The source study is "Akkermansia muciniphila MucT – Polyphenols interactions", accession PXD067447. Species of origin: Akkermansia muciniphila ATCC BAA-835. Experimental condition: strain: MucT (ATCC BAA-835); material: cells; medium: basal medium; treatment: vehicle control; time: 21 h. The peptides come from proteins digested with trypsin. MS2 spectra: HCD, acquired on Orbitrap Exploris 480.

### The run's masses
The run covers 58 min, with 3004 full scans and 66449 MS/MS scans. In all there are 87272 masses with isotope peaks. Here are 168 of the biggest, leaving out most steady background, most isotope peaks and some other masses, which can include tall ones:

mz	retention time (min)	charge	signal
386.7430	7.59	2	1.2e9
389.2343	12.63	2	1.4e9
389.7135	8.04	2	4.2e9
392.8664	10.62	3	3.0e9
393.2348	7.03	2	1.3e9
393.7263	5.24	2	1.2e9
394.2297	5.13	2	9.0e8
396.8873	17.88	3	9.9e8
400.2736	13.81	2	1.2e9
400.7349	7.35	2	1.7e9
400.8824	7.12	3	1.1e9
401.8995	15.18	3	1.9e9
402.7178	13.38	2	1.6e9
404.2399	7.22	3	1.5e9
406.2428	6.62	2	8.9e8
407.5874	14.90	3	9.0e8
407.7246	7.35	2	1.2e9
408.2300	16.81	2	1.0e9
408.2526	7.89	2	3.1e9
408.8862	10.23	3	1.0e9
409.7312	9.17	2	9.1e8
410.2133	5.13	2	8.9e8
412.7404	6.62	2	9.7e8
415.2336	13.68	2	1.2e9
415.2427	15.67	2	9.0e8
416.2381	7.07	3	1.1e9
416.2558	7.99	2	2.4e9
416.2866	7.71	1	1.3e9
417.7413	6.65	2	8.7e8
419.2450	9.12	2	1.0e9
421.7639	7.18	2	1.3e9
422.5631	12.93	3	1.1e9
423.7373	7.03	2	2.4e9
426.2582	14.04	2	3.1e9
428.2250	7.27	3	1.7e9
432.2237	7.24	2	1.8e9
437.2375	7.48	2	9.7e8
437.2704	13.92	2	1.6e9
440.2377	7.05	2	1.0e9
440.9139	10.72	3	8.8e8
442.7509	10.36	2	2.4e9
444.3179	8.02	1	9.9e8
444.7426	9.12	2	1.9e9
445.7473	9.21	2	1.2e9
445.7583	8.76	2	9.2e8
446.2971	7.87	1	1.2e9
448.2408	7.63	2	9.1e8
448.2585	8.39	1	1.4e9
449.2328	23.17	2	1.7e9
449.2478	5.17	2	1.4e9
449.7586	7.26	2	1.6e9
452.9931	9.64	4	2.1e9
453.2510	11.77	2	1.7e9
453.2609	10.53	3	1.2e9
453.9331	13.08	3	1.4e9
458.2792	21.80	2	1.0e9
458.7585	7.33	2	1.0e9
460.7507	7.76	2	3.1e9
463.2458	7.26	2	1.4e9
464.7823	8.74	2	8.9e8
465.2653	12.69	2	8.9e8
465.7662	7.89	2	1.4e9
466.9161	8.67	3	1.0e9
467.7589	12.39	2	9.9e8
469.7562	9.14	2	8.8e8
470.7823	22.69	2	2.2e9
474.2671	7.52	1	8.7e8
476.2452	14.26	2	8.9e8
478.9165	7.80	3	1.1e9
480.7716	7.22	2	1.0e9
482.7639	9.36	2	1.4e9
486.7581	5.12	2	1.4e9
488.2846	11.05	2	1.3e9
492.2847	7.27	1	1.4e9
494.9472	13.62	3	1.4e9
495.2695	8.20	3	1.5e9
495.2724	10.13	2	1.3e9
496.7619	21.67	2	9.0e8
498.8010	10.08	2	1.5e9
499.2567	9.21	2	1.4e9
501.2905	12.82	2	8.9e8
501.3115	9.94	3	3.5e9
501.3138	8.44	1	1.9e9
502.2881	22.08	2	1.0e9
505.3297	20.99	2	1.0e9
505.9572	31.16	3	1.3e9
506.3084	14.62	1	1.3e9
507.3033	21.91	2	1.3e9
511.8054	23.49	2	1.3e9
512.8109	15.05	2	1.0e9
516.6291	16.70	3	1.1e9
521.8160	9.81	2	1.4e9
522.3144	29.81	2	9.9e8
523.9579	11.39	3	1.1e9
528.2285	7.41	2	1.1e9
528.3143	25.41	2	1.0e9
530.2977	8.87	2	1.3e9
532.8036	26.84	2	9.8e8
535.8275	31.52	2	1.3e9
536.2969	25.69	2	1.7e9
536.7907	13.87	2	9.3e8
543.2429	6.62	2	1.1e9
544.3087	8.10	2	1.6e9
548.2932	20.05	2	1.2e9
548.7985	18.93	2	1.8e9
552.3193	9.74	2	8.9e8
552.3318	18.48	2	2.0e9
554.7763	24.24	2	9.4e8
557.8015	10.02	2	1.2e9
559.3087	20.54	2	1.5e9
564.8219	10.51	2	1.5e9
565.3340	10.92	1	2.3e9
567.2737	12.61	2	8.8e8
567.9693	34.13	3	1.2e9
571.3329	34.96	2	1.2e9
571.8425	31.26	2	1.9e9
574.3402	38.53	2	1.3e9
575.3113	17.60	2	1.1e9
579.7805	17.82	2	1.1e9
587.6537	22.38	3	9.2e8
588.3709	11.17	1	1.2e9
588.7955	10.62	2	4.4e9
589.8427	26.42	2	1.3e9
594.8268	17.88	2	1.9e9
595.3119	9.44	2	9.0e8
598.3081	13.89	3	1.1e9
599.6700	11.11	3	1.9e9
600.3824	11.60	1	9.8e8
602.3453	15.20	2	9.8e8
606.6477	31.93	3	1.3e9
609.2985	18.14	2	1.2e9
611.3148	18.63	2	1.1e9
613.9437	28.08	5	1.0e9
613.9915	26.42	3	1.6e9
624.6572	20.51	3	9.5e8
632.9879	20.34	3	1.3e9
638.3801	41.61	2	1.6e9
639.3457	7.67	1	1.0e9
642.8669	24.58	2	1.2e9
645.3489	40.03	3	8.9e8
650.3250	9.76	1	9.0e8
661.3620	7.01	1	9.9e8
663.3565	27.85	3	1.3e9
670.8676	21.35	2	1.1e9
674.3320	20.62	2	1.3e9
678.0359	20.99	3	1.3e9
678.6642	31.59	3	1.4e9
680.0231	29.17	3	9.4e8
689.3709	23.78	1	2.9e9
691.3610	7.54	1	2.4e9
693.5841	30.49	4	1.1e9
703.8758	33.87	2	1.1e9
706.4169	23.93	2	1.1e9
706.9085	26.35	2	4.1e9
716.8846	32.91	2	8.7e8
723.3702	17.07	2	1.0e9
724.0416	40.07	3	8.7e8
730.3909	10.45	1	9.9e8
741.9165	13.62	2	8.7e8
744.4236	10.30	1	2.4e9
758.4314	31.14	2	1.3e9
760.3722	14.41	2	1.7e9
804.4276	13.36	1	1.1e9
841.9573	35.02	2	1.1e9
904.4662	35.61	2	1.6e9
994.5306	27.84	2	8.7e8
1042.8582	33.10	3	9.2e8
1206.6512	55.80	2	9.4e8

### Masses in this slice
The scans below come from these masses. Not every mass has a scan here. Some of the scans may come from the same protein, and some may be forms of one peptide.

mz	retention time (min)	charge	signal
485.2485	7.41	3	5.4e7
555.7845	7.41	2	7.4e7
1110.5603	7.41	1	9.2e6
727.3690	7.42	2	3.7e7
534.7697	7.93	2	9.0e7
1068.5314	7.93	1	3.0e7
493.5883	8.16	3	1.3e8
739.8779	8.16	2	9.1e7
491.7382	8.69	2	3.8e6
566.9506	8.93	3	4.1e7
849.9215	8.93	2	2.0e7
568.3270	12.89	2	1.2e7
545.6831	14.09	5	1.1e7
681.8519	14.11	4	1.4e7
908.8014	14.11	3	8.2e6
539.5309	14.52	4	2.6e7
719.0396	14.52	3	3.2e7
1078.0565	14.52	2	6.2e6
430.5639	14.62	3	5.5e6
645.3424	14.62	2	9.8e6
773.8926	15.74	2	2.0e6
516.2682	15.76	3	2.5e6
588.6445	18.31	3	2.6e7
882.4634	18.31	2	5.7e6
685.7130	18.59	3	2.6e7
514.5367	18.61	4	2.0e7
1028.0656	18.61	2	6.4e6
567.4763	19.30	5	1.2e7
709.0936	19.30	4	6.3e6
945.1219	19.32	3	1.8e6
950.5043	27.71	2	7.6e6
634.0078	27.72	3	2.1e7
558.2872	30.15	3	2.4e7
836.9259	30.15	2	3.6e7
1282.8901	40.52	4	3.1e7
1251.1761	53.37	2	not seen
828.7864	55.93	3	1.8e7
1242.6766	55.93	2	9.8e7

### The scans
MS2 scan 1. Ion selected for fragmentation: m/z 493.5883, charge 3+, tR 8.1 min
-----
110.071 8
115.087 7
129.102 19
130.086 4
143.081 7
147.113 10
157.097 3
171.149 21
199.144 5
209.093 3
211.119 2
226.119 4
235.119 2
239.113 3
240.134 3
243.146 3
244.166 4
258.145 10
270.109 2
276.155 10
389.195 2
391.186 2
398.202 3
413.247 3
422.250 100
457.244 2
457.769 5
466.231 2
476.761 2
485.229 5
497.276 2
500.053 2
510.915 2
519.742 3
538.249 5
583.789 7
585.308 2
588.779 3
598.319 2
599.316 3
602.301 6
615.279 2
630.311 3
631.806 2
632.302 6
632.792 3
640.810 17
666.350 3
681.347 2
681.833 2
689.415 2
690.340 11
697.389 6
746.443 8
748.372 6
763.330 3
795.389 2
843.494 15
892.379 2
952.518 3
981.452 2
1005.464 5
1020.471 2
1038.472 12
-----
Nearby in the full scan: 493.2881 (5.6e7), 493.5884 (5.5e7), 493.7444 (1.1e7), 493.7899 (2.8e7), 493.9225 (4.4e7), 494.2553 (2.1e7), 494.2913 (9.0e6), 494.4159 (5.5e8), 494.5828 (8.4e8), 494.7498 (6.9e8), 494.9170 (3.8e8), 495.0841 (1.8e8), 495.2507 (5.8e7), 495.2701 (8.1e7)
Top candidate: VVNKGGEEKFDEK (0.99)
From: Peptidyl-prolyl cis-trans isomerase (Amuc_1282, B2URM2)
Matched peaks: y1-H2O 129.102 | y1-NH3 130.086 | y1 147.113 | a2 171.149 | b2 199.144 | int. KGG 243.146 | y2-H2O 258.145 | y2 276.155 | y6-H2O²⁺ 389.195 | y3 391.186 | y6²⁺ 398.202 | y9²⁺ 519.742 | y4 538.249 | y10²⁺ 583.789 | b11²⁺ 602.301 | y11-H2O²⁺ 631.806 | y11-NH3²⁺ 632.302 | y11²⁺ 640.810 | y5 666.350 | y12-NH3²⁺ 681.833 | y12²⁺ 690.340 | y6 795.389 | y8 981.452 | y9-H2O 1020.471 | y9 1038.472
Apparently also in the isolation window: AAPGDKVTVK [z=2] - b2 143.081 | b3 240.134 | y6 689.415 | y7 746.443 | y8 843.494

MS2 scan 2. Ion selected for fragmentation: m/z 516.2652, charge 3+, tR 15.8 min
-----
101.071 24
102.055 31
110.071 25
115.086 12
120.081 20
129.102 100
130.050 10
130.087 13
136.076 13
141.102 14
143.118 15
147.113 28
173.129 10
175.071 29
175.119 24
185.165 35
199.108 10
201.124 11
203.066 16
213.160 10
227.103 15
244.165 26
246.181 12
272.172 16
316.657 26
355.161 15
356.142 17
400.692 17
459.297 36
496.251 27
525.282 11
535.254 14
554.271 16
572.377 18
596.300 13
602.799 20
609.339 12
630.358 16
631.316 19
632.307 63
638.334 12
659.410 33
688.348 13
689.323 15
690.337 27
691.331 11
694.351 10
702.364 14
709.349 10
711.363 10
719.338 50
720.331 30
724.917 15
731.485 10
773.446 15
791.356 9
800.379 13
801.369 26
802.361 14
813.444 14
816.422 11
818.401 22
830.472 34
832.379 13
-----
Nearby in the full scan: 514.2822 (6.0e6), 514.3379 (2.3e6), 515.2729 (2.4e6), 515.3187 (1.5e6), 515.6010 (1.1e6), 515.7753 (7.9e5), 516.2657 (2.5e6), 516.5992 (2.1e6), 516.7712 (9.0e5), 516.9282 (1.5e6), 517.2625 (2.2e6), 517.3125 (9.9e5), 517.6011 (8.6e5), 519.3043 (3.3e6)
Top candidate: QEKEITVSPEQMK (0.90)
From: Peptidyl-prolyl cis-trans isomerase (Amuc_1282, B2URM2)
Matched peaks: a1 101.071 | immonium E 102.055 | y1-H2O 129.102 | y1-NH3 130.087 | y1 147.113 | y5²⁺ 316.657 | int. PEQ 355.161 | y4 535.254 | y5 632.307 | b6-H2O 711.363 | y6 719.338 | y7 818.401
Apparently also in the isolation window: DSGNSLGGVVK [z=2] - b2 203.066 | y2 246.181 | y6 572.377 | y7 659.410 | y8 773.446 | y9 830.472

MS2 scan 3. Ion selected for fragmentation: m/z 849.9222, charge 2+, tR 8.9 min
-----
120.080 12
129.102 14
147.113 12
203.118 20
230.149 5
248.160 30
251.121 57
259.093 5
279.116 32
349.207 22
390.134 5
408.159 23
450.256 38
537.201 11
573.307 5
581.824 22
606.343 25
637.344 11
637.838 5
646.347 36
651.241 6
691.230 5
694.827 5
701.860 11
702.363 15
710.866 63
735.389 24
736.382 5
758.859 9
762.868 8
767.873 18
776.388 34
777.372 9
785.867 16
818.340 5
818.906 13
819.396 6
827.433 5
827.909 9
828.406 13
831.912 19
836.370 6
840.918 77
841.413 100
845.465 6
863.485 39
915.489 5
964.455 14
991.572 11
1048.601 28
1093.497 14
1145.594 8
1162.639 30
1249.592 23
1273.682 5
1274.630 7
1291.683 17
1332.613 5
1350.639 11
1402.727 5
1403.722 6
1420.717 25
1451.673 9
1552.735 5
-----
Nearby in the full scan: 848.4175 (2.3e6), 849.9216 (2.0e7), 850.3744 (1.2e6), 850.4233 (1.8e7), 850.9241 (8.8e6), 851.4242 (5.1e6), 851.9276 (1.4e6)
Top candidate: FMEENGKKEGVTTTK (0.99)
From: Peptidyl-prolyl cis-trans isomerase (Amuc_1282, B2URM2)
Matched peaks: immonium F 120.080 | y1-H2O 129.102 | y1 147.113 | y2-H2O 230.149 | y2 248.160 | a2 251.121 | int. EE 259.093 | b2 279.116 | y3 349.207 | int. MEE 390.134 | b3 408.159 | y4 450.256 | b4 537.201 | y11-NH3²⁺ 573.307 | y11²⁺ 581.824 | y6 606.343 | y12-H2O²⁺ 637.344 | y12-NH3²⁺ 637.838 | y12²⁺ 646.347 | b5 651.241 | b6-NH3 691.230 | y13-H2O²⁺ 701.860 | y13-NH3²⁺ 702.363 | y13²⁺ 710.866 | y7 735.389 | b14-H2O²⁺ 767.873 | y14²⁺ 776.388 | b7-H2O 818.340 | b7 836.370 | prec-H2O²⁺ 840.918 | prec-NH3²⁺ 841.413 | y8-H2O 845.465 | y8 863.485 | b8 964.455 | y9 991.572 | y10 1048.601 | b9 1093.497 | y11 1162.639 | b11 1249.592 | y12-H2O 1273.682 | y12 1291.683 | b12-H2O 1332.613 | b12 1350.639 | y13-H2O 1402.727 | y13-H2O+i 1403.722 | y13 1420.717 | b13 1451.673 | b14 1552.735

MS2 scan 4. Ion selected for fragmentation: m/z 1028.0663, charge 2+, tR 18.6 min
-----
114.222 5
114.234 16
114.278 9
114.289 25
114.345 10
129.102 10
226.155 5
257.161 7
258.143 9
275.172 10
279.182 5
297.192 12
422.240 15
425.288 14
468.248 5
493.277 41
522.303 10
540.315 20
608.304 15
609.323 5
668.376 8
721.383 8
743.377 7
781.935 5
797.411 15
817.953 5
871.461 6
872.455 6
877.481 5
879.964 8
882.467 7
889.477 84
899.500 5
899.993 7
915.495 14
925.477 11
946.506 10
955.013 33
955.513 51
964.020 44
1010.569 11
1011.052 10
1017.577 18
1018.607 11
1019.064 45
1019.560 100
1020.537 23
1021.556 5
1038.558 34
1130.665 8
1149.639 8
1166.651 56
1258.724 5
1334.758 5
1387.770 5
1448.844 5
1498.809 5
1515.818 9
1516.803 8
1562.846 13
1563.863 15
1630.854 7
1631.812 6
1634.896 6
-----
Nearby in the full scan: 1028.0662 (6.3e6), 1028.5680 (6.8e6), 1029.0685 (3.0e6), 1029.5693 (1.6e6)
Top candidate: KPAKDQEQLKPALDAFQK (0.99)
From: Peptidyl-prolyl cis-trans isomerase (Amuc_1282, B2URM2)
Matched peaks: y1-H2O 129.102 | b2 226.155 | y2-H2O 257.161 | y2-NH3 258.143 | y2 275.172 | b3-H2O 279.182 | b3 297.192 | y3 422.240 | b4 425.288 | int. PALDA 468.248 | y4 493.277 | b5-H2O 522.303 | b5 540.315 | y5 608.304 | b6 668.376 | y6 721.383 | b14²⁺ 781.935 | b7 797.411 | y8-H2O 871.461 | y8-NH3 872.455 | y15²⁺ 879.964 | b16-NH3²⁺ 882.467 | y8 889.477 | y16²⁺ 915.495 | b8 925.477 | b17-NH3²⁺ 946.506 | b17²⁺ 955.013 | y17-NH3²⁺ 955.513 | y17²⁺ 964.020 | a9 1010.569 | y9 1017.577 | prec-H2O²⁺ 1019.064 | prec-NH3²⁺ 1019.560 | b9-H2O 1020.537 | b9 1038.558 | y10 1130.665 | b10-NH3 1149.639 | b10 1166.651 | y11 1258.724 | b12 1334.758 | y12 1387.770 | y13-NH3 1498.809 | y13 1515.818 | b14 1562.846 | y14 1630.854

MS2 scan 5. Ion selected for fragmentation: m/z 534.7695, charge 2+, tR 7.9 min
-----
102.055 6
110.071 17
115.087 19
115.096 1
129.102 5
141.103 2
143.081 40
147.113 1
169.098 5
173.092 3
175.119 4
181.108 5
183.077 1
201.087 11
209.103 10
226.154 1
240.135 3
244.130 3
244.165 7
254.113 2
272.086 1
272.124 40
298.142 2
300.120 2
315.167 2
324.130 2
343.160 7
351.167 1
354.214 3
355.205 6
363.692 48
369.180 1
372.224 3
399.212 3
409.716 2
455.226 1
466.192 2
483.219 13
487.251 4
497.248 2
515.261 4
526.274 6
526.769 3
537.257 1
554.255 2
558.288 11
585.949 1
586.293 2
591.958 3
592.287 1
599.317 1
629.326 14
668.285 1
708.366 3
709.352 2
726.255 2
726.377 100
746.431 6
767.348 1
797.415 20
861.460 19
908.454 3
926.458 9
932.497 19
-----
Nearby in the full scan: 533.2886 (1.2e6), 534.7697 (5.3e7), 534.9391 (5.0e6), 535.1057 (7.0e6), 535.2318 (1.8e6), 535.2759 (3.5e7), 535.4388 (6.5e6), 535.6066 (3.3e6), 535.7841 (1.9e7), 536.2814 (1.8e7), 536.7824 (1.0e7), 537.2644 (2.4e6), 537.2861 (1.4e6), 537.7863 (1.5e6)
Top candidate: AAEAPAADQPK (0.99)
From: Peptidyl-prolyl cis-trans isomerase (Amuc_1282, B2URM2)
Matched peaks: immonium E 102.055 | a2 115.087 | y1-H2O 129.102 | int. AP-CO 141.103 | b2 143.081 | y1 147.113 | int. AP 169.098 | int. AE-CO 173.092 | int. AE-H2O 183.077 | int. AE 201.087 | y2-H2O 226.154 | int. APA 240.135 | a3 244.130 | y2 244.165 | b3-H2O 254.113 | b3 272.124 | int. EAP 298.142 | y6²⁺ 315.167 | b4 343.160 | y3-H2O 354.214 | y7²⁺ 363.692 | y3 372.224 | y8²⁺ 399.212 | int. PAADQ 483.219 | y4 487.251 | y5 558.288 | y6 629.326 | y7-H2O 708.366 | y7-NH3 709.352 | y7 726.377 | y8 797.415 | y9-H2O 908.454 | y9 926.458

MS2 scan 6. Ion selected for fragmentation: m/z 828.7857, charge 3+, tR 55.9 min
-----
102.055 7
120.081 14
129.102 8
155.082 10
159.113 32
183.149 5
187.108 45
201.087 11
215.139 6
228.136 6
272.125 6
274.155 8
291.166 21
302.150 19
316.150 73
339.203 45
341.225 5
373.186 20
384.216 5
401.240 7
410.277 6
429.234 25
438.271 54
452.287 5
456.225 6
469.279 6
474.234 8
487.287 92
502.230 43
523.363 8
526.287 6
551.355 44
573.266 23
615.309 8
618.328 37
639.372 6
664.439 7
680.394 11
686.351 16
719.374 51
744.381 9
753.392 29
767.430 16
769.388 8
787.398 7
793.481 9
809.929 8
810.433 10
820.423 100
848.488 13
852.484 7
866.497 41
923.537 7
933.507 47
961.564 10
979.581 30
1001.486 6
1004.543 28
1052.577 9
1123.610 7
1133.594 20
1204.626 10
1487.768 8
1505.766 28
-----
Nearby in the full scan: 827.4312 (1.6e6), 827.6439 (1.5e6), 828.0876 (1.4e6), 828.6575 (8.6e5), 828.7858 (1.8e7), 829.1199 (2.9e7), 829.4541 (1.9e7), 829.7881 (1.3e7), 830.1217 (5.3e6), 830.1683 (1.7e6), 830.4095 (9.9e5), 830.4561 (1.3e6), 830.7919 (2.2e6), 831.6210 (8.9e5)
Top candidate: SVELPLQVIPGFAEALTTMPVGSK (0.99)
From: Peptidyl-prolyl cis-trans isomerase (Amuc_1282, B2URM2)
Matched peaks: immonium E 102.055 | immonium F 120.081 | y1-H2O 129.102 | int. PG 155.082 | a2 159.113 | b2 187.108 | int. AE 201.087 | int. LT 215.139 | int. QV 228.136 | int. AEA 272.125 | y3 291.166 | int. PGF 302.150 | b3 316.150 | int. PLQ 339.203 | int. PGFA 373.186 | a4 401.240 | b4 429.234 | int. PLQV 438.271 | int. LPLQ 452.287 | y5-H2O 469.279 | y5 487.287 | int. PGFAE 502.230 | b5 526.287 | int. PLQVI 551.355 | int. PGFAEA 573.266 | y6 618.328 | b6 639.372 | y7 719.374 | y15-H2O²⁺ 744.381 | y15²⁺ 753.392 | b7 767.430 | y16²⁺ 809.929 | y16²⁺+i 810.433 | y8 820.423 | b8-H2O 848.488 | b8 866.497 | y9 933.507 | b9-H2O 961.564 | b9 979.581 | y10 1004.543 | y11 1133.594 | y12 1204.626 | y15-H2O 1487.768 | y15 1505.766

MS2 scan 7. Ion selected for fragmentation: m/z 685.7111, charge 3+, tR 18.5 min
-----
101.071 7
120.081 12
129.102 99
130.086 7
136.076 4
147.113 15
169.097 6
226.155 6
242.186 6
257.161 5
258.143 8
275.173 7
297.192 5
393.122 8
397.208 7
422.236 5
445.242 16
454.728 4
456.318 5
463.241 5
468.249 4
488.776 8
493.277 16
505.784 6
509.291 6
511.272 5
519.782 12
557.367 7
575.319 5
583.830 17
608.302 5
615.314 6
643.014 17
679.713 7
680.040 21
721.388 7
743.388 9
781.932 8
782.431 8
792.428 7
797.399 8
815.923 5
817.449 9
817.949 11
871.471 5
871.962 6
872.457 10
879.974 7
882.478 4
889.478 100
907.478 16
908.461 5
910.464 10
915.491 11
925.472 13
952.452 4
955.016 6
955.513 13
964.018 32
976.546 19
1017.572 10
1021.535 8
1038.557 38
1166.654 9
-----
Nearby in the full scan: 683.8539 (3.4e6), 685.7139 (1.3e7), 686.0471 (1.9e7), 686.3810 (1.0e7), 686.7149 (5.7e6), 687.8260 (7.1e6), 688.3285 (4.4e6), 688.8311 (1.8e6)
The same neutral mass as scan 4, at another charge and at about the same time. Recurring here: that scan's y4, y5, y6, y8, y9, y15²⁺, y16²⁺ and y17²⁺.
Top candidate: KPAKDQEQLKPALDAFQK (0.99)
From: Peptidyl-prolyl cis-trans isomerase (Amuc_1282, B2URM2)
Matched peaks: immonium Q 101.071 | immonium F 120.081 | y1-H2O 129.102 | y1-NH3 130.086 | y1 147.113 | int. PA 169.097 | b2 226.155 | int. LK 242.186 | y2-H2O 257.161 | y2-NH3 258.143 | y2 275.173 | b3 297.192 | int. PALD 397.208 | y3 422.236 | y8²⁺ 445.242 | b8-NH3²⁺ 454.728 | b8²⁺ 463.241 | int. PALDA 468.249 | y4 493.277 | y9²⁺ 509.291 | b9-NH3²⁺ 511.272 | b9²⁺ 519.782 | b10-NH3²⁺ 575.319 | b10²⁺ 583.830 | y5 608.302 | int. PALDAF 615.314 | y17³⁺ 643.014 | prec-H2O³⁺ 679.713 | prec-NH3³⁺ 680.040 | y6 721.388 | b14²⁺ 781.932 | b14²⁺+i 782.431 | y7 792.428 | y14²⁺ 815.923 | b15²⁺ 817.449 | b15²⁺+i 817.949 | y8-H2O 871.471 | y8-NH3 872.457 | y15²⁺ 879.974 | b16-NH3²⁺ 882.478 | y8 889.478 | y16²⁺ 915.491 | b8 925.472 | b17²⁺ 955.016 | y17-NH3²⁺ 955.513 | y17²⁺ 964.018 | y9 1017.572 | b9-NH3 1021.535 | b9 1038.557 | b10 1166.654

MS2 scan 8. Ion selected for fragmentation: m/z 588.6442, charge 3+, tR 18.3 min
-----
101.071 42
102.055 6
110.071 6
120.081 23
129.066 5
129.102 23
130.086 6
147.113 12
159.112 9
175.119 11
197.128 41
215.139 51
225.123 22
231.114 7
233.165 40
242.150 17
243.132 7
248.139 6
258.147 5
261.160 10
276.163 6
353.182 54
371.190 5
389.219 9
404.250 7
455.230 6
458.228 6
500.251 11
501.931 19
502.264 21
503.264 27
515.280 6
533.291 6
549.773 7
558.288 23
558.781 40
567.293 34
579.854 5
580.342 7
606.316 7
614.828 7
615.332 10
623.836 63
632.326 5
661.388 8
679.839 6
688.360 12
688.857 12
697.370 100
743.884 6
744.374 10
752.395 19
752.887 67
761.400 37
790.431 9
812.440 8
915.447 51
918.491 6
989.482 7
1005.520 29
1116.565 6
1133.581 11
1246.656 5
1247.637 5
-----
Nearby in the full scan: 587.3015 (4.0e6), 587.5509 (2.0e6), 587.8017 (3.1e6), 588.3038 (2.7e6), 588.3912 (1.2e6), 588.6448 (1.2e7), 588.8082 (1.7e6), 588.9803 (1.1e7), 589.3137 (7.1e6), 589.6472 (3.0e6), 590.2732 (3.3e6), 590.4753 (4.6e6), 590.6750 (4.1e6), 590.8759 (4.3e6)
Top candidate: ELQFLQSQEKEKEK (0.99)
From: RNA polymerase, sigma-24 subunit, ECF subfamily (Amuc_1517, B2ULF1)
Matched peaks: immonium Q 101.071 | a1 102.055 | immonium F 120.081 | y1-H2O 129.102 | y1-NH3 130.086 | y1 147.113 | a2 215.139 | b2-H2O 225.123 | int. FL-CO 233.165 | int. LQ 242.150 | b2 243.132 | y2-H2O 258.147 | int. FL 261.160 | b3-H2O 353.182 | b3 371.190 | int. LQF 389.219 | y3 404.250 | b4-H2O 500.251 | y8²⁺ 503.264 | y4-H2O 515.280 | y4 533.291 | y9-H2O²⁺ 558.288 | y9-NH3²⁺ 558.781 | y9²⁺ 567.293 | y10-H2O²⁺ 614.828 | y10-H2O²⁺+i 615.332 | y10²⁺ 623.836 | y5 661.388 | y11-H2O²⁺ 688.360 | y11-NH3²⁺ 688.857 | y11²⁺ 697.370 | y12-H2O²⁺ 752.395 | y12-NH3²⁺ 752.887 | y12²⁺ 761.400 | y6 790.431 | y7 918.491 | y8 1005.520 | y9 1133.581 | y10 1246.656

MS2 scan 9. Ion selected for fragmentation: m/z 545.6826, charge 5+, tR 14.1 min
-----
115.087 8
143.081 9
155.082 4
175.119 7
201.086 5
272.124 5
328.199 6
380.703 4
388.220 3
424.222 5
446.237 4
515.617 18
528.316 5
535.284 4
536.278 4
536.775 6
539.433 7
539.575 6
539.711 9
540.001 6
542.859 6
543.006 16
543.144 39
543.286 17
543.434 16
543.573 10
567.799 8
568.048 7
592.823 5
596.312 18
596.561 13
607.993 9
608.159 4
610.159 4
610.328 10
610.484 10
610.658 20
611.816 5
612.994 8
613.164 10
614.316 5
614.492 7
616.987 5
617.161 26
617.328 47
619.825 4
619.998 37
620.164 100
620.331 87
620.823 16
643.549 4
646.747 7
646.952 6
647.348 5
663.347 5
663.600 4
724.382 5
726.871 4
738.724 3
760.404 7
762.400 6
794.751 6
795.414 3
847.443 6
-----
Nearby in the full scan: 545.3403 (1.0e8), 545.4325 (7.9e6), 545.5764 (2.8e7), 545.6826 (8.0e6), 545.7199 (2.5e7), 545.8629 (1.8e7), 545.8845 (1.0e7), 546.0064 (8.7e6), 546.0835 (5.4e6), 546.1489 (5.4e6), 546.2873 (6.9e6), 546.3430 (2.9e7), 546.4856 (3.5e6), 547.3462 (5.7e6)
Top candidate: AAEAPAADQPKQEKEITVSPEQMKK (0.90)
From: Peptidyl-prolyl cis-trans isomerase (Amuc_1282, B2URM2)
Matched peaks: a2 115.087 | b2 143.081 | b3 272.124 | y6²⁺ 380.703 | y7²⁺ 424.222 | y5 663.347 | y19³⁺ 738.724 | y6 760.404 | y20³⁺ 762.400 | y21³⁺ 794.751 | y7 847.443

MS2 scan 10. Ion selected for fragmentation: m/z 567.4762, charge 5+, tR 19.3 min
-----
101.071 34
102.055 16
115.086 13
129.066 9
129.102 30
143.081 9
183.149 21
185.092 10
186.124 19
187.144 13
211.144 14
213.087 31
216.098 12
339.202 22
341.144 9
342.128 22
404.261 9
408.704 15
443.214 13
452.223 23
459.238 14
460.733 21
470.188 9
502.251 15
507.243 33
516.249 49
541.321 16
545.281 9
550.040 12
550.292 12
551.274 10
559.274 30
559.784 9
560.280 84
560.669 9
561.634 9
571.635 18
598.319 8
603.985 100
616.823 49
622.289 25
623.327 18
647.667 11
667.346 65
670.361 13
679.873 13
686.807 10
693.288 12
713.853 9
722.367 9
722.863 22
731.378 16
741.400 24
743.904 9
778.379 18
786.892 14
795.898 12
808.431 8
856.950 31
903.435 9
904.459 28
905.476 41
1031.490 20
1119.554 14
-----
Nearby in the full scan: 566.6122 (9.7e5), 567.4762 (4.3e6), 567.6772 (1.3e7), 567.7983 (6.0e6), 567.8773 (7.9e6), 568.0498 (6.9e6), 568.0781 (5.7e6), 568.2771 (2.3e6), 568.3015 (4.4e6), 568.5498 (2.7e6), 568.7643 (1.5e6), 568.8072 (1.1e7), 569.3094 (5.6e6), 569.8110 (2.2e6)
Top candidate: PLQPHNESQPDEQTLSQYAEHTRK (0.99)
From: RNA polymerase, sigma-24 subunit, ECF subfamily (Amuc_1517, B2ULF1)
Matched peaks: immonium Q 101.071 | immonium E 102.055 | y1-H2O 129.102 | a2 183.149 | int. PD-CO 185.092 | b2 211.144 | int. PD 213.087 | int. SQ 216.098 | b3 339.202 | int. QPD 341.144 | int. PDE 342.128 | y3 404.261 | b7²⁺ 408.704 | b8-H2O²⁺ 443.214 | b8²⁺ 452.223 | int. QPDE 470.188 | b9-H2O²⁺ 507.243 | b9²⁺ 516.249 | y4 541.321 | y9-H2O²⁺ 551.274 | y9²⁺ 560.280 | y10²⁺ 616.823 | b11²⁺ 622.289 | y11²⁺ 667.346 | y5 670.361 | b12²⁺ 686.807 | y12-H2O²⁺ 722.367 | y12-NH3²⁺ 722.863 | y12²⁺ 731.378 | y6 741.400 | y13-H2O²⁺ 786.892 | y13²⁺ 795.898 | b8 903.435 | y7 904.459 | b9 1031.490 | y9 1119.554

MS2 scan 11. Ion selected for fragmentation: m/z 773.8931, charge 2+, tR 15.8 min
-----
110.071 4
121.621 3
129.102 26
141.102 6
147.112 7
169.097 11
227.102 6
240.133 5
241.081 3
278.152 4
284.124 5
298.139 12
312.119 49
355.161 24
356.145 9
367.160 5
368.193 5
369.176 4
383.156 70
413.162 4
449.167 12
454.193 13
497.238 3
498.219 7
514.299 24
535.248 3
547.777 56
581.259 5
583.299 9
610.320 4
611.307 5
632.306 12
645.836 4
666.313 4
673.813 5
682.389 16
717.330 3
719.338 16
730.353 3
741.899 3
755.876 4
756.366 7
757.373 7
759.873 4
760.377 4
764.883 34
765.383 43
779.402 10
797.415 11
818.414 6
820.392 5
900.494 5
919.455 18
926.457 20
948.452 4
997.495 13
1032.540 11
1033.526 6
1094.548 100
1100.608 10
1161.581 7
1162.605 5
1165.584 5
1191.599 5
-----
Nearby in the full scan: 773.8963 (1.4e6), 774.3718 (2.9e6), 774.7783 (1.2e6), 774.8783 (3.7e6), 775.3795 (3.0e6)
The same neutral mass as scan 2, at another charge and at about the same time. Shared peaks include scan 2's y1, y4, y5, y6 and y7.
Top candidate: QEKEITVSPEQMK (0.99)
From: Peptidyl-prolyl cis-trans isomerase (Amuc_1282, B2URM2)
Matched peaks: y1-H2O 129.102 | y1 147.112 | b2-NH3 241.081 | y2 278.152 | int. PEQ 355.161 | b3-H2O 368.193 | b3-NH3 369.176 | b4-H2O 497.238 | b4-NH3 498.219 | y4 535.248 | b5-H2O 610.320 | b5-NH3 611.307 | y5 632.306 | y6 719.338 | prec-H2O²⁺ 764.883 | prec-NH3²⁺ 765.383 | y7 818.414 | y8 919.455 | y9 1032.540 | y10 1161.581

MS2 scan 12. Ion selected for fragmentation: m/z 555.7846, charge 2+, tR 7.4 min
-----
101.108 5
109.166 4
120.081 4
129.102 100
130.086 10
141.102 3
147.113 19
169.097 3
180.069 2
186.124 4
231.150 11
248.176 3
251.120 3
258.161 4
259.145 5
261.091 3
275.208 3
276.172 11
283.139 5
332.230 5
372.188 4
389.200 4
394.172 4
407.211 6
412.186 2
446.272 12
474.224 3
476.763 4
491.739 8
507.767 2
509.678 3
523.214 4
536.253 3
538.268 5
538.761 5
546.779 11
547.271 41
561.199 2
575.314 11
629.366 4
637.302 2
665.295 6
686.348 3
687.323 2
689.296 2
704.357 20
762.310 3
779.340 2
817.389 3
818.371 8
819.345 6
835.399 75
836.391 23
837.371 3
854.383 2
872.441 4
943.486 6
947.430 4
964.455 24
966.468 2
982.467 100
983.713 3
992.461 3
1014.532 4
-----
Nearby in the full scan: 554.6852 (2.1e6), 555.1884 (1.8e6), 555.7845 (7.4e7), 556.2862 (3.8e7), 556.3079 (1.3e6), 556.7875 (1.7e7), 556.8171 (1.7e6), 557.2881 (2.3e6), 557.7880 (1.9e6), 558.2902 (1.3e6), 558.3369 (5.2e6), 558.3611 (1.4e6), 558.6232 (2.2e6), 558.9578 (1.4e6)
Top candidate: KFMEENGKK (0.99)
From: Peptidyl-prolyl cis-trans isomerase (Amuc_1282, B2URM2)
Matched peaks: a1 101.108 | immonium F 120.081 | y1-H2O 129.102 | y1-NH3 130.086 | y1 147.113 | int. GK 186.124 | a2 248.176 | b2-H2O 258.161 | b2-NH3 259.145 | int. ME 261.091 | y2 275.208 | b2 276.172 | y3 332.230 | b3-H2O 389.200 | b3 407.211 | y4 446.272 | y8²⁺ 491.739 | b4 536.253 | prec-H2O²⁺ 546.779 | prec-NH3²⁺ 547.271 | y5 575.314 | a5 637.302 | b5 665.295 | y6-H2O 686.348 | y6 704.357 | b6-NH3 762.310 | b6 779.340 | y7-H2O 817.389 | y7-NH3 818.371 | y7 835.399 | b8-NH3 947.430 | b8 964.455 | y8 982.467

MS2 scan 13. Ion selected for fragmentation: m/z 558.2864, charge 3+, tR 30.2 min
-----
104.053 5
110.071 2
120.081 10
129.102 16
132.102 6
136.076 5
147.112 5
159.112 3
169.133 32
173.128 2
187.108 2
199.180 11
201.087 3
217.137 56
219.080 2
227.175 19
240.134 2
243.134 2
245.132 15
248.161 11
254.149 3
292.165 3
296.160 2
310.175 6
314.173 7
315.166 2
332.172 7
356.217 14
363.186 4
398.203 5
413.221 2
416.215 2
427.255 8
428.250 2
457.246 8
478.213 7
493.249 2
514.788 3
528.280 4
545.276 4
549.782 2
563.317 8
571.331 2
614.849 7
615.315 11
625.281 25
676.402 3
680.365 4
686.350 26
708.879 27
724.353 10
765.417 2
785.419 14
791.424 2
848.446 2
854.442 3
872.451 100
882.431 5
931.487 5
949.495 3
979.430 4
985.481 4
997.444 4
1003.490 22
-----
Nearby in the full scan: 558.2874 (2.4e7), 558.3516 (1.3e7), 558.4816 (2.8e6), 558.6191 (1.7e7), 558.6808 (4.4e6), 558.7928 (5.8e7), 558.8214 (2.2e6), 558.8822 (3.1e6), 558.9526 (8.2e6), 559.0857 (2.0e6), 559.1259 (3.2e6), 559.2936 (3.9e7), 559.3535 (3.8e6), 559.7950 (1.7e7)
Top candidate: YKGTLLDGTVFDDTK (0.99)
From: Peptidyl-prolyl cis-trans isomerase (Amuc_1282, B2URM2)
Matched peaks: immonium F 120.081 | y1-H2O 129.102 | immonium Y 136.076 | y1 147.112 | y2 248.161 | b2 292.165 | y3 363.186 | b8-NH3²⁺ 416.215 | y4 478.213 | b5 563.317 | y5 625.281 | b6 676.402 | y6 724.353 | b7 791.424 | b8 848.446 | b9-H2O 931.487 | b9 949.495 | y9-H2O 979.430 | y9 997.444
Apparently also in the isolation window: IMSVASAFYK [z=2] - b2 245.132 | y2 310.175 | y3 457.246 | y4 528.280 | y5 615.315 | y6 686.350 | y7 785.419 | y8 872.451 | y9 1003.490

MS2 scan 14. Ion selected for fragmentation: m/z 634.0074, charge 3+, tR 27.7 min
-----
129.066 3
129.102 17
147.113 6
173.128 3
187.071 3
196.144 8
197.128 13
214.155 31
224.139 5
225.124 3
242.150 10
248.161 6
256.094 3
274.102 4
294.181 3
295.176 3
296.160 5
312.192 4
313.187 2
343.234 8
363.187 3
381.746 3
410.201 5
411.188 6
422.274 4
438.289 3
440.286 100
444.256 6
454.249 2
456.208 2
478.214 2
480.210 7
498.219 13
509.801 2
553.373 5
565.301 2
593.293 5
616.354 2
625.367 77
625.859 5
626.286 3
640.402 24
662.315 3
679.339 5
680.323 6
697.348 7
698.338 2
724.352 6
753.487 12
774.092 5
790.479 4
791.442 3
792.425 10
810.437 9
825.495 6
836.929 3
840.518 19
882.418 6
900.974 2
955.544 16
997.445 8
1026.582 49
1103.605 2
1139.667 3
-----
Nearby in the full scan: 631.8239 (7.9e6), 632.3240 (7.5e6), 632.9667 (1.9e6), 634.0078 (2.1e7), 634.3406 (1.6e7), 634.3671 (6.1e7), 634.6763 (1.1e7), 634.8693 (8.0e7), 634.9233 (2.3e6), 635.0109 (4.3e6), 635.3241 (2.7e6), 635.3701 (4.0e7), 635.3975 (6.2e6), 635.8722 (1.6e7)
Against scan 13, the neutral mass is about 227.16 Da heavier. Shared peaks include scan 13's y1, y2, y3, y4, y6 and y9. Moved by the same mass: that scan's b5 to 790.479 (b7 here).
Top candidate: VKYKGTLLDGTVFDDTK (0.90)
From: Peptidyl-prolyl cis-trans isomerase (Amuc_1282, B2URM2)
Matched peaks: y1-H2O 129.102 | y1 147.113 | y2 248.161 | y3 363.187 | y4 478.214 | b9²⁺ 509.801 | y6 724.352 | b7 790.479 | y15²⁺ 836.929 | y8 882.418 | y16²⁺ 900.974 | y9 997.445
Apparently also in the isolation window: QIADSLSIPPVK [z=2] - b2 242.150 | b3 313.187 | y3 343.234 | y4 440.286 | y5 553.373 | y6 640.402 | y7 753.487 | y8 840.518 | y9 955.544 | y10 1026.582 | y11 1139.667

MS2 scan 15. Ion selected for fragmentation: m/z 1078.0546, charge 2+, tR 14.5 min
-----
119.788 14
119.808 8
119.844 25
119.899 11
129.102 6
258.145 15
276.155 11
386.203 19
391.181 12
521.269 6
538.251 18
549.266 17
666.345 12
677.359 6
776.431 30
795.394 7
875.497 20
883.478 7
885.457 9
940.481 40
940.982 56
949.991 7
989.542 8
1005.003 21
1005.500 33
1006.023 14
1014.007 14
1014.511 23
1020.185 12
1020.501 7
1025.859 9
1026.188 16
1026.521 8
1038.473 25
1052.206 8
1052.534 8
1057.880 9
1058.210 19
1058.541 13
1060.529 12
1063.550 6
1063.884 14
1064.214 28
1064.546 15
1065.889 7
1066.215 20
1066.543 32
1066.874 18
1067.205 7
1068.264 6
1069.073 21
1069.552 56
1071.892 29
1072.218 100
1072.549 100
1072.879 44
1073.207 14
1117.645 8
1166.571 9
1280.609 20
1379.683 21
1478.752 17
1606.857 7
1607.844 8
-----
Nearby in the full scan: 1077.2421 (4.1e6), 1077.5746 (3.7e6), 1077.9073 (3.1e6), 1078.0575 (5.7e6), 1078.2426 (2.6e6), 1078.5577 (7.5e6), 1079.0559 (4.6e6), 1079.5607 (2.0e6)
Compared with scan 1, the neutral mass is about 676.35 Da heavier. The peaks in common include that scan's y2, y3, y4, y5, y6 and y9. Moved by the same mass, divided by the ion's charge: scan 1's b2 to 875.497 (b8 here), b11²⁺ to 940.481 (b17²⁺ here).
Top candidate: SGLQYKVVNKGGEEKFDEK (0.99)
From: Peptidyl-prolyl cis-trans isomerase (Amuc_1282, B2URM2)
Matched peaks: y1-H2O 129.102 | b3 258.145 | y2 276.155 | b4 386.203 | y3 391.181 | a5 521.269 | y4 538.251 | b5 549.266 | y5 666.345 | b6 677.359 | b7 776.431 | y6 795.394 | b8 875.497 | y15²⁺ 885.457 | b17²⁺ 940.481 | b17²⁺+i 940.982 | b9 989.542 | b18²⁺ 1005.003 | b18²⁺+i 1005.500 | y17²⁺ 1006.023 | y9 1038.473 | prec-NH3²⁺ 1069.552 | b10 1117.645 | y10 1166.571 | y11 1280.609 | y12 1379.683 | y13 1478.752 | y14 1606.857

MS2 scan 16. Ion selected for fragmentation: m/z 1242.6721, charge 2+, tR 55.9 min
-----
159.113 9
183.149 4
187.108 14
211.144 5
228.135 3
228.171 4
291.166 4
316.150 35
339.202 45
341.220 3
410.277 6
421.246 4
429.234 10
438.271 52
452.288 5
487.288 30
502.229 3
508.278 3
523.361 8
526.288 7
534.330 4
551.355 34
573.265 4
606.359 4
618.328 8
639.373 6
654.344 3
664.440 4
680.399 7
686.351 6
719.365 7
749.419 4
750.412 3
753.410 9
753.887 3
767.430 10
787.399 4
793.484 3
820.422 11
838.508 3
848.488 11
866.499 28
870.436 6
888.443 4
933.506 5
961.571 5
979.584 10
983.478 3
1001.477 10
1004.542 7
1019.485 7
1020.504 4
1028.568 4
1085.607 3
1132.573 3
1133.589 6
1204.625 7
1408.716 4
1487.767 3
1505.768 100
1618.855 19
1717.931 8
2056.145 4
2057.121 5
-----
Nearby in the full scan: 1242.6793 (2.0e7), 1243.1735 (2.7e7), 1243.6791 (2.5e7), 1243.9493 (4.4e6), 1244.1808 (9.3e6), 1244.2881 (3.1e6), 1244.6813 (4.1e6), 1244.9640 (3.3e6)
Same neutral mass as scan 6, in a different charge state and at about the same time. Recurring here: that scan's y5, y6, y8, y9, y10, y11, y12 and y15.
Top candidate: SVELPLQVIPGFAEALTTMPVGSK (0.99)
From: Peptidyl-prolyl cis-trans isomerase (Amuc_1282, B2URM2)
Matched peaks: a2 159.113 | int. LP-CO 183.149 | b2 187.108 | int. LP 211.144 | int. QV 228.135 | y3 291.166 | b3 316.150 | int. PLQ 339.202 | int. LQV 341.220 | b4 429.234 | int. PLQV 438.271 | int. LPLQ 452.288 | y5 487.288 | int. PGFAE 502.229 | b5-H2O 508.278 | b5 526.288 | int. PLQVI 551.355 | int. PGFAEA 573.265 | y6 618.328 | b6 639.373 | b7-H2O 749.419 | b7 767.430 | y8 820.422 | a8 838.508 | b8-H2O 848.488 | b8 866.499 | y9 933.506 | b9-H2O 961.571 | b9 979.584 | y10 1004.542 | y20²⁺ 1028.568 | y11 1133.589 | y12 1204.625 | y14 1408.716 | y15-H2O 1487.767 | y15 1505.768 | y16 1618.855 | y17 1717.931

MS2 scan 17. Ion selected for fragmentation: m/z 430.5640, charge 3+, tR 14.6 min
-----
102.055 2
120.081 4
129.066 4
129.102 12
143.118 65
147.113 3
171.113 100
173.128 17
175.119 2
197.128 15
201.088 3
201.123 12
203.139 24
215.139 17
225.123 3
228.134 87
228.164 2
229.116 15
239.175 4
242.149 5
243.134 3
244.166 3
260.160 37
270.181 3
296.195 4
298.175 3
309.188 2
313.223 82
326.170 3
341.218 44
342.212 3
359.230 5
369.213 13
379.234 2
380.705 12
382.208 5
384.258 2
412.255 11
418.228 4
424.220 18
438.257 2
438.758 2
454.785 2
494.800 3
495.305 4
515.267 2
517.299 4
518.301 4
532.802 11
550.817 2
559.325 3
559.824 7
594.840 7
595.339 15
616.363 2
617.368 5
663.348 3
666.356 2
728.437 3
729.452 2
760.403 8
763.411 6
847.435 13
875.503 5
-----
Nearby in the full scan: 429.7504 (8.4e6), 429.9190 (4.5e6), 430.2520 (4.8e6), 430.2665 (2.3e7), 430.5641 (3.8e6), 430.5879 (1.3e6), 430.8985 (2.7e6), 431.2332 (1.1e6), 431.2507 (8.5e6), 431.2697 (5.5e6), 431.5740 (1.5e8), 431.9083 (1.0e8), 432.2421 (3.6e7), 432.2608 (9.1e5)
Compared with scan 9, this peptide measures about 1434.71 Da lighter. Shared peaks include scan 9's y5, y6, y6²⁺, y7 and y7²⁺.
Top candidate: EITVSPEQMKK (0.90)
From: Peptidyl-prolyl cis-trans isomerase (Amuc_1282, B2URM2)
Matched peaks: a1 102.055 | y1-H2O 129.102 | y1 147.113 | a2 215.139 | b2-H2O 225.123 | b2 243.134 | b3-H2O 326.170 | y6²⁺ 380.705 | y7²⁺ 424.220 | y5 663.348 | y6 760.403 | y7 847.435

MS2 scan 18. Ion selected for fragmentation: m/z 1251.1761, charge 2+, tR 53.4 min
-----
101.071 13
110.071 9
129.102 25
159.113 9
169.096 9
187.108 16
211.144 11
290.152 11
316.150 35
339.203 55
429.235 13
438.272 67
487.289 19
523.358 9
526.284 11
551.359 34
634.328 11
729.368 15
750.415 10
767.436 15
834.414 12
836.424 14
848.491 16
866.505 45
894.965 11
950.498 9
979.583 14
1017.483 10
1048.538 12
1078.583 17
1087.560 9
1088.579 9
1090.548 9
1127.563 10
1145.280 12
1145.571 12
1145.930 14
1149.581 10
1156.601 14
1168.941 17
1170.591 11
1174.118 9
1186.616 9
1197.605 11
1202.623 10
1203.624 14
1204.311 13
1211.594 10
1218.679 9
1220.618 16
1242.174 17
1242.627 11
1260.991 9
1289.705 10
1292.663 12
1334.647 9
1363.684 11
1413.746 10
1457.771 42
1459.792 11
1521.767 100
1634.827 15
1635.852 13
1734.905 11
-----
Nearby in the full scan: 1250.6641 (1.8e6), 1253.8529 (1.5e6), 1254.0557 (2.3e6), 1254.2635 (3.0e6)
Top candidate: SVELPLQVIPGFAEALTTM[Oxidation]PVGSK with an M+1 precursor (0.99)
From: Peptidyl-prolyl cis-trans isomerase (Amuc_1282, B2URM2)
Matched peaks: immonium Q 101.071 | y1-H2O 129.102 | a2 159.113 | b2-H2O 169.096 | b2 187.108 | b3 316.150 | int. PLQ 339.203 | b4 429.235 | int. PLQV 438.272 | y5 487.289 | b5 526.284 | int. PLQVI 551.359 | y6 634.328 | b7-NH3 750.415 | b7 767.436 | y8 836.424 | b8-H2O 848.491 | b8 866.505 | b9 979.583 | y11 1149.581 | y12-H2O 1202.623 | y12-H2O+i 1203.624 | prec-CH4SO²⁺ 1218.679 | y12 1220.618 | prec-NH3²⁺ 1242.174 | y15-CH4SO 1457.771 | y15 1521.767 | y16 1634.827

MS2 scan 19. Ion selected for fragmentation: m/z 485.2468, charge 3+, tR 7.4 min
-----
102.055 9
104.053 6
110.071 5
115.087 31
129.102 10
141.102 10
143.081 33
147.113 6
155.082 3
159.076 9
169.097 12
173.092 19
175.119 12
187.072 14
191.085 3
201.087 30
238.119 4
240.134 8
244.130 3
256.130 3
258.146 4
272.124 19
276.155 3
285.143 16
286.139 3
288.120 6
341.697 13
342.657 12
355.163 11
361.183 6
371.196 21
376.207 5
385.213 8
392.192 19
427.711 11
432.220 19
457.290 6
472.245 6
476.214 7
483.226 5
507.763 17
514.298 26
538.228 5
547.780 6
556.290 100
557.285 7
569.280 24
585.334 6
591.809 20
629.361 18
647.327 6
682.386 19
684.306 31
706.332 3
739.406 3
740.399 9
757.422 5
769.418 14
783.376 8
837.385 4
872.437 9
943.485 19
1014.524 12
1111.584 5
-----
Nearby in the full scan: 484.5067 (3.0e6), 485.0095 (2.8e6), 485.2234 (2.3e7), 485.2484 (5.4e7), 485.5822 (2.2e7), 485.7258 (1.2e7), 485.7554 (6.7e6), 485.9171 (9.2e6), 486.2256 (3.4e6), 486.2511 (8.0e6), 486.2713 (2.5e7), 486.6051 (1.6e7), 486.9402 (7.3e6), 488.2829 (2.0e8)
Compared with scan 5, the neutral mass is about 385.19 Da heavier. Shared peaks include that scan's b2, b3 and y1. Moved by the same mass, divided by the ion's charge: scan 5's y2 to 629.361 (y5 here), y3 to 757.422 (y6 here), y5 to 943.485 (y8 here), y6 to 1014.524 (y9 here), y6²⁺ to 507.763 (y9²⁺ here).
Top candidate: AAEAPAADQPKQEK (0.99)
From: Peptidyl-prolyl cis-trans isomerase (Amuc_1282, B2URM2)
Matched peaks: immonium E 102.055 | a2 115.087 | y1-H2O 129.102 | int. AP-CO 141.102 | b2 143.081 | y1 147.113 | int. AP 169.097 | int. AE-CO 173.092 | int. AE 201.087 | int. APA 240.134 | a3 244.130 | y2-H2O 258.146 | b3 272.124 | y2 276.155 | int. PAAD 355.163 | y8²⁺ 472.245 | y9²⁺ 507.763 | y4-H2O 514.298 | y10-NH3²⁺ 547.780 | y10²⁺ 556.290 | y11²⁺ 591.809 | y5 629.361 | y12-H2O²⁺ 647.327 | y6-H2O 739.406 | y6-NH3 740.399 | y6 757.422 | y8 943.485 | y9 1014.524 | y10 1111.584
Apparently also in the isolation window: DAVDHAADR [z=2] - y1 175.119 | b2 187.072 | b3 286.139 | y3 361.183 | y4 432.220 | b5 538.228 | y5 569.280 | y6 684.306 | y7 783.376

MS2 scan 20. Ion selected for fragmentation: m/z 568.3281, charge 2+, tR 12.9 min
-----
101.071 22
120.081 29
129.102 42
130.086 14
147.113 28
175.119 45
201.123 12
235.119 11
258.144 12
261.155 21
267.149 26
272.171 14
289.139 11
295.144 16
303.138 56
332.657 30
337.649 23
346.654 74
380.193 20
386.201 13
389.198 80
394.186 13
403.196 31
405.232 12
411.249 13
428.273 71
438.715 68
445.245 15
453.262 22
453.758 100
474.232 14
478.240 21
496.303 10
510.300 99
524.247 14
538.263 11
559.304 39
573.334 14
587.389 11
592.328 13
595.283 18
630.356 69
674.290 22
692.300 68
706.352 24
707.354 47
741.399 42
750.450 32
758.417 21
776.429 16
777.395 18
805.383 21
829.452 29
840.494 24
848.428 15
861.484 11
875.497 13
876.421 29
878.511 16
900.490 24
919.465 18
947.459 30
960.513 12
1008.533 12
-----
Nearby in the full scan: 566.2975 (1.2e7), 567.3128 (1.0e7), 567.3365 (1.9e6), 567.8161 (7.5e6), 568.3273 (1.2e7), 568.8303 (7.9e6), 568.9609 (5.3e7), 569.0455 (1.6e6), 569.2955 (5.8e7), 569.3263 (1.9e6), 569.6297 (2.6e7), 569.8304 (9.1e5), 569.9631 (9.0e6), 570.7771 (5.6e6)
Relative to scan 15, this peptide measures about 1019.45 Da lighter. Recurring here: scan 15's b3, b4, b7 and b8. Moved by the same mass, divided by the ion's charge: scan 15's y10 to 147.113 (y1 here), y11 to 261.155 (y2 here), y17²⁺ to 496.303 (y8²⁺ here).
Top candidate: SGLQYKVVNK (0.90)
From: Peptidyl-prolyl cis-trans isomerase (Amuc_1282, B2URM2)
Matched peaks: immonium Q 101.071 | y1-H2O 129.102 | y1-NH3 130.086 | y1 147.113 | b3 258.144 | y2 261.155 | b4 386.201 | y8²⁺ 496.303 | y5 587.389 | y6 750.450 | b7-H2O 758.417 | b7 776.429 | y7-NH3 861.484 | b8 875.497 | y7 878.511

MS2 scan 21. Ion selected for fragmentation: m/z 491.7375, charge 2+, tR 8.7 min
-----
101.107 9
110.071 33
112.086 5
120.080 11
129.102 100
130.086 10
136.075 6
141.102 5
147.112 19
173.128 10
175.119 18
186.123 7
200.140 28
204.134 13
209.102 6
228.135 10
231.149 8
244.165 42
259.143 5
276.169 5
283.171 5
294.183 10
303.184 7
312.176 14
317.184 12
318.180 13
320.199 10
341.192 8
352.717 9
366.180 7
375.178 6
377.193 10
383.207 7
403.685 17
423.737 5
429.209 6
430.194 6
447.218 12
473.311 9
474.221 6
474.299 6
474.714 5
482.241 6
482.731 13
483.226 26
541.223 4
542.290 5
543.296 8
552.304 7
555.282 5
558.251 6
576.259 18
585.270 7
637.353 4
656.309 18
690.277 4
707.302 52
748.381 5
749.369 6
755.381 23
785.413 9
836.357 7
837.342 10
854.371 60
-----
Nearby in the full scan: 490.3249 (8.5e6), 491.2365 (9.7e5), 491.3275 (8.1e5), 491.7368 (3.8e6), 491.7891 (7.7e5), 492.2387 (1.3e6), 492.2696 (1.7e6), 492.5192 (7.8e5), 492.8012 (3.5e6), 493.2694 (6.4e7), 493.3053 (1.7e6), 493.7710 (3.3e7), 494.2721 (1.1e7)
Against scan 12, the neutral mass is about 128.09 Da lighter. Recurring here: scan 12's b2 and y1. Shifted by that mass: that scan's b8 to 836.357 (b7 here), y3 to 204.134 (y2 here), y4 to 318.180 (y3 here), y5 to 447.218 (y4 here), y6 to 576.259 (y5 here).
Top candidate: KFMEENGK (0.99)
From: Peptidyl-prolyl cis-trans isomerase (Amuc_1282, B2URM2)
Matched peaks: a1 101.107 | immonium F 120.080 | y1-H2O 129.102 | y1-NH3 130.086 | y1 147.112 | y2-H2O 186.123 | y2 204.134 | b2-NH3 259.143 | b2 276.169 | y3 318.180 | y4-H2O 429.209 | y4-NH3 430.194 | y4 447.218 | prec-H2O²⁺ 482.731 | prec-NH3²⁺ 483.226 | y5-H2O 558.251 | y5 576.259 | y6-NH3 690.277 | y6 707.302 | b7 836.357 | y7-NH3 837.342 | y7 854.371

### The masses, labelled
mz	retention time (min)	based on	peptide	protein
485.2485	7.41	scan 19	AAEAPAADQPKQEK	Peptidyl-prolyl cis-trans isomerase (B2URM2)
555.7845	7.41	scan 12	KFMEENGKK	Peptidyl-prolyl cis-trans isomerase (B2URM2)
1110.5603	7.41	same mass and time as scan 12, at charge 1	KFMEENGKK	Peptidyl-prolyl cis-trans isomerase (B2URM2)
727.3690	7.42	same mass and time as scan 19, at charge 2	AAEAPAADQPKQEK	Peptidyl-prolyl cis-trans isomerase (B2URM2)
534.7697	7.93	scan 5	AAEAPAADQPK	Peptidyl-prolyl cis-trans isomerase (B2URM2)
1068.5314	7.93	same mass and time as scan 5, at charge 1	AAEAPAADQPK	Peptidyl-prolyl cis-trans isomerase (B2URM2)
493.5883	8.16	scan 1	VVNKGGEEKFDEK	Peptidyl-prolyl cis-trans isomerase (B2URM2)
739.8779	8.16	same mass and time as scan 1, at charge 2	VVNKGGEEKFDEK	Peptidyl-prolyl cis-trans isomerase (B2URM2)
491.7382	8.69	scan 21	KFMEENGK	Peptidyl-prolyl cis-trans isomerase (B2URM2)
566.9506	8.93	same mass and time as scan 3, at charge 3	FMEENGKKEGVTTTK	Peptidyl-prolyl cis-trans isomerase (B2URM2)
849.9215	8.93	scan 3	FMEENGKKEGVTTTK	Peptidyl-prolyl cis-trans isomerase (B2URM2)
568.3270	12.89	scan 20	SGLQYKVVNK	Peptidyl-prolyl cis-trans isomerase (B2URM2)
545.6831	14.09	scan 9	AAEAPAADQPKQEKEITVSPEQMKK	Peptidyl-prolyl cis-trans isomerase (B2URM2)
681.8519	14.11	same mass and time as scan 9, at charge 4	AAEAPAADQPKQEKEITVSPEQMKK	Peptidyl-prolyl cis-trans isomerase (B2URM2)
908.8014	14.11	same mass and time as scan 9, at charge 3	AAEAPAADQPKQEKEITVSPEQMKK	Peptidyl-prolyl cis-trans isomerase (B2URM2)
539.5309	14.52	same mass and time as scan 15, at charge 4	SGLQYKVVNKGGEEKFDEK	Peptidyl-prolyl cis-trans isomerase (B2URM2)
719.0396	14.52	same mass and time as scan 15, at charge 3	SGLQYKVVNKGGEEKFDEK	Peptidyl-prolyl cis-trans isomerase (B2URM2)
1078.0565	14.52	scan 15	SGLQYKVVNKGGEEKFDEK	Peptidyl-prolyl cis-trans isomerase (B2URM2)
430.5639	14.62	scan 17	EITVSPEQMKK	Peptidyl-prolyl cis-trans isomerase (B2URM2)
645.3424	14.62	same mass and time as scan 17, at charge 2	EITVSPEQMKK	Peptidyl-prolyl cis-trans isomerase (B2URM2)
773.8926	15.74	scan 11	QEKEITVSPEQMK	Peptidyl-prolyl cis-trans isomerase (B2URM2)
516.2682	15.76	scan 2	QEKEITVSPEQMK	Peptidyl-prolyl cis-trans isomerase (B2URM2)
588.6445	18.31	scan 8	ELQFLQSQEKEKEK	RNA polymerase, sigma-24 subunit, ECF subfamily (B2ULF1)
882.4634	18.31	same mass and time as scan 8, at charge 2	ELQFLQSQEKEKEK	RNA polymerase, sigma-24 subunit, ECF subfamily (B2ULF1)
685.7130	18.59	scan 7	KPAKDQEQLKPALDAFQK	Peptidyl-prolyl cis-trans isomerase (B2URM2)
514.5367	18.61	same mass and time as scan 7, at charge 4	KPAKDQEQLKPALDAFQK	Peptidyl-prolyl cis-trans isomerase (B2URM2)
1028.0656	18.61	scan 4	KPAKDQEQLKPALDAFQK	Peptidyl-prolyl cis-trans isomerase (B2URM2)
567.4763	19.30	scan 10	PLQPHNESQPDEQTLSQYAEHTRK	RNA polymerase, sigma-24 subunit, ECF subfamily (B2ULF1)
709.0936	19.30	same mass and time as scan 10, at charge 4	PLQPHNESQPDEQTLSQYAEHTRK	RNA polymerase, sigma-24 subunit, ECF subfamily (B2ULF1)
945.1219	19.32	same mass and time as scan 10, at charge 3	PLQPHNESQPDEQTLSQYAEHTRK	RNA polymerase, sigma-24 subunit, ECF subfamily (B2ULF1)
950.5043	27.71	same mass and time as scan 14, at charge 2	VKYKGTLLDGTVFDDTK	Peptidyl-prolyl cis-trans isomerase (B2URM2)
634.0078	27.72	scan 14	VKYKGTLLDGTVFDDTK	Peptidyl-prolyl cis-trans isomerase (B2URM2)
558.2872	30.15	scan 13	YKGTLLDGTVFDDTK	Peptidyl-prolyl cis-trans isomerase (B2URM2)
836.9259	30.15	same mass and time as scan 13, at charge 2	YKGTLLDGTVFDDTK	Peptidyl-prolyl cis-trans isomerase (B2URM2)
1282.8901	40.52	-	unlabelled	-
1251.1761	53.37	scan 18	SVELPLQVIPGFAEALTTM[Oxidation]PVGSK with an M+1 precursor	Peptidyl-prolyl cis-trans isomerase (B2URM2)
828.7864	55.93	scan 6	SVELPLQVIPGFAEALTTMPVGSK	Peptidyl-prolyl cis-trans isomerase (B2URM2)
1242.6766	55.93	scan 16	SVELPLQVIPGFAEALTTMPVGSK	Peptidyl-prolyl cis-trans isomerase (B2URM2)

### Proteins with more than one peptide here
- Scans 1, 2, 3, 4, 5, 6, 7, 9, 11, 12, 13, 14, 15, 16, 17, 18, 19, 20 and 21: 15 peptides of Peptidyl-prolyl cis-trans isomerase (Amuc_1282, B2URM2). These scans cover residues 26-50, 91-108, 127-161, 170-186 and 189-212 of its 277 residues.
- Scans 8 and 10: 2 peptides of RNA polymerase, sigma-24 subunit, ECF subfamily (Amuc_1517, B2ULF1). These scans cover residues 5-28 and 215-228 of its 228 residues.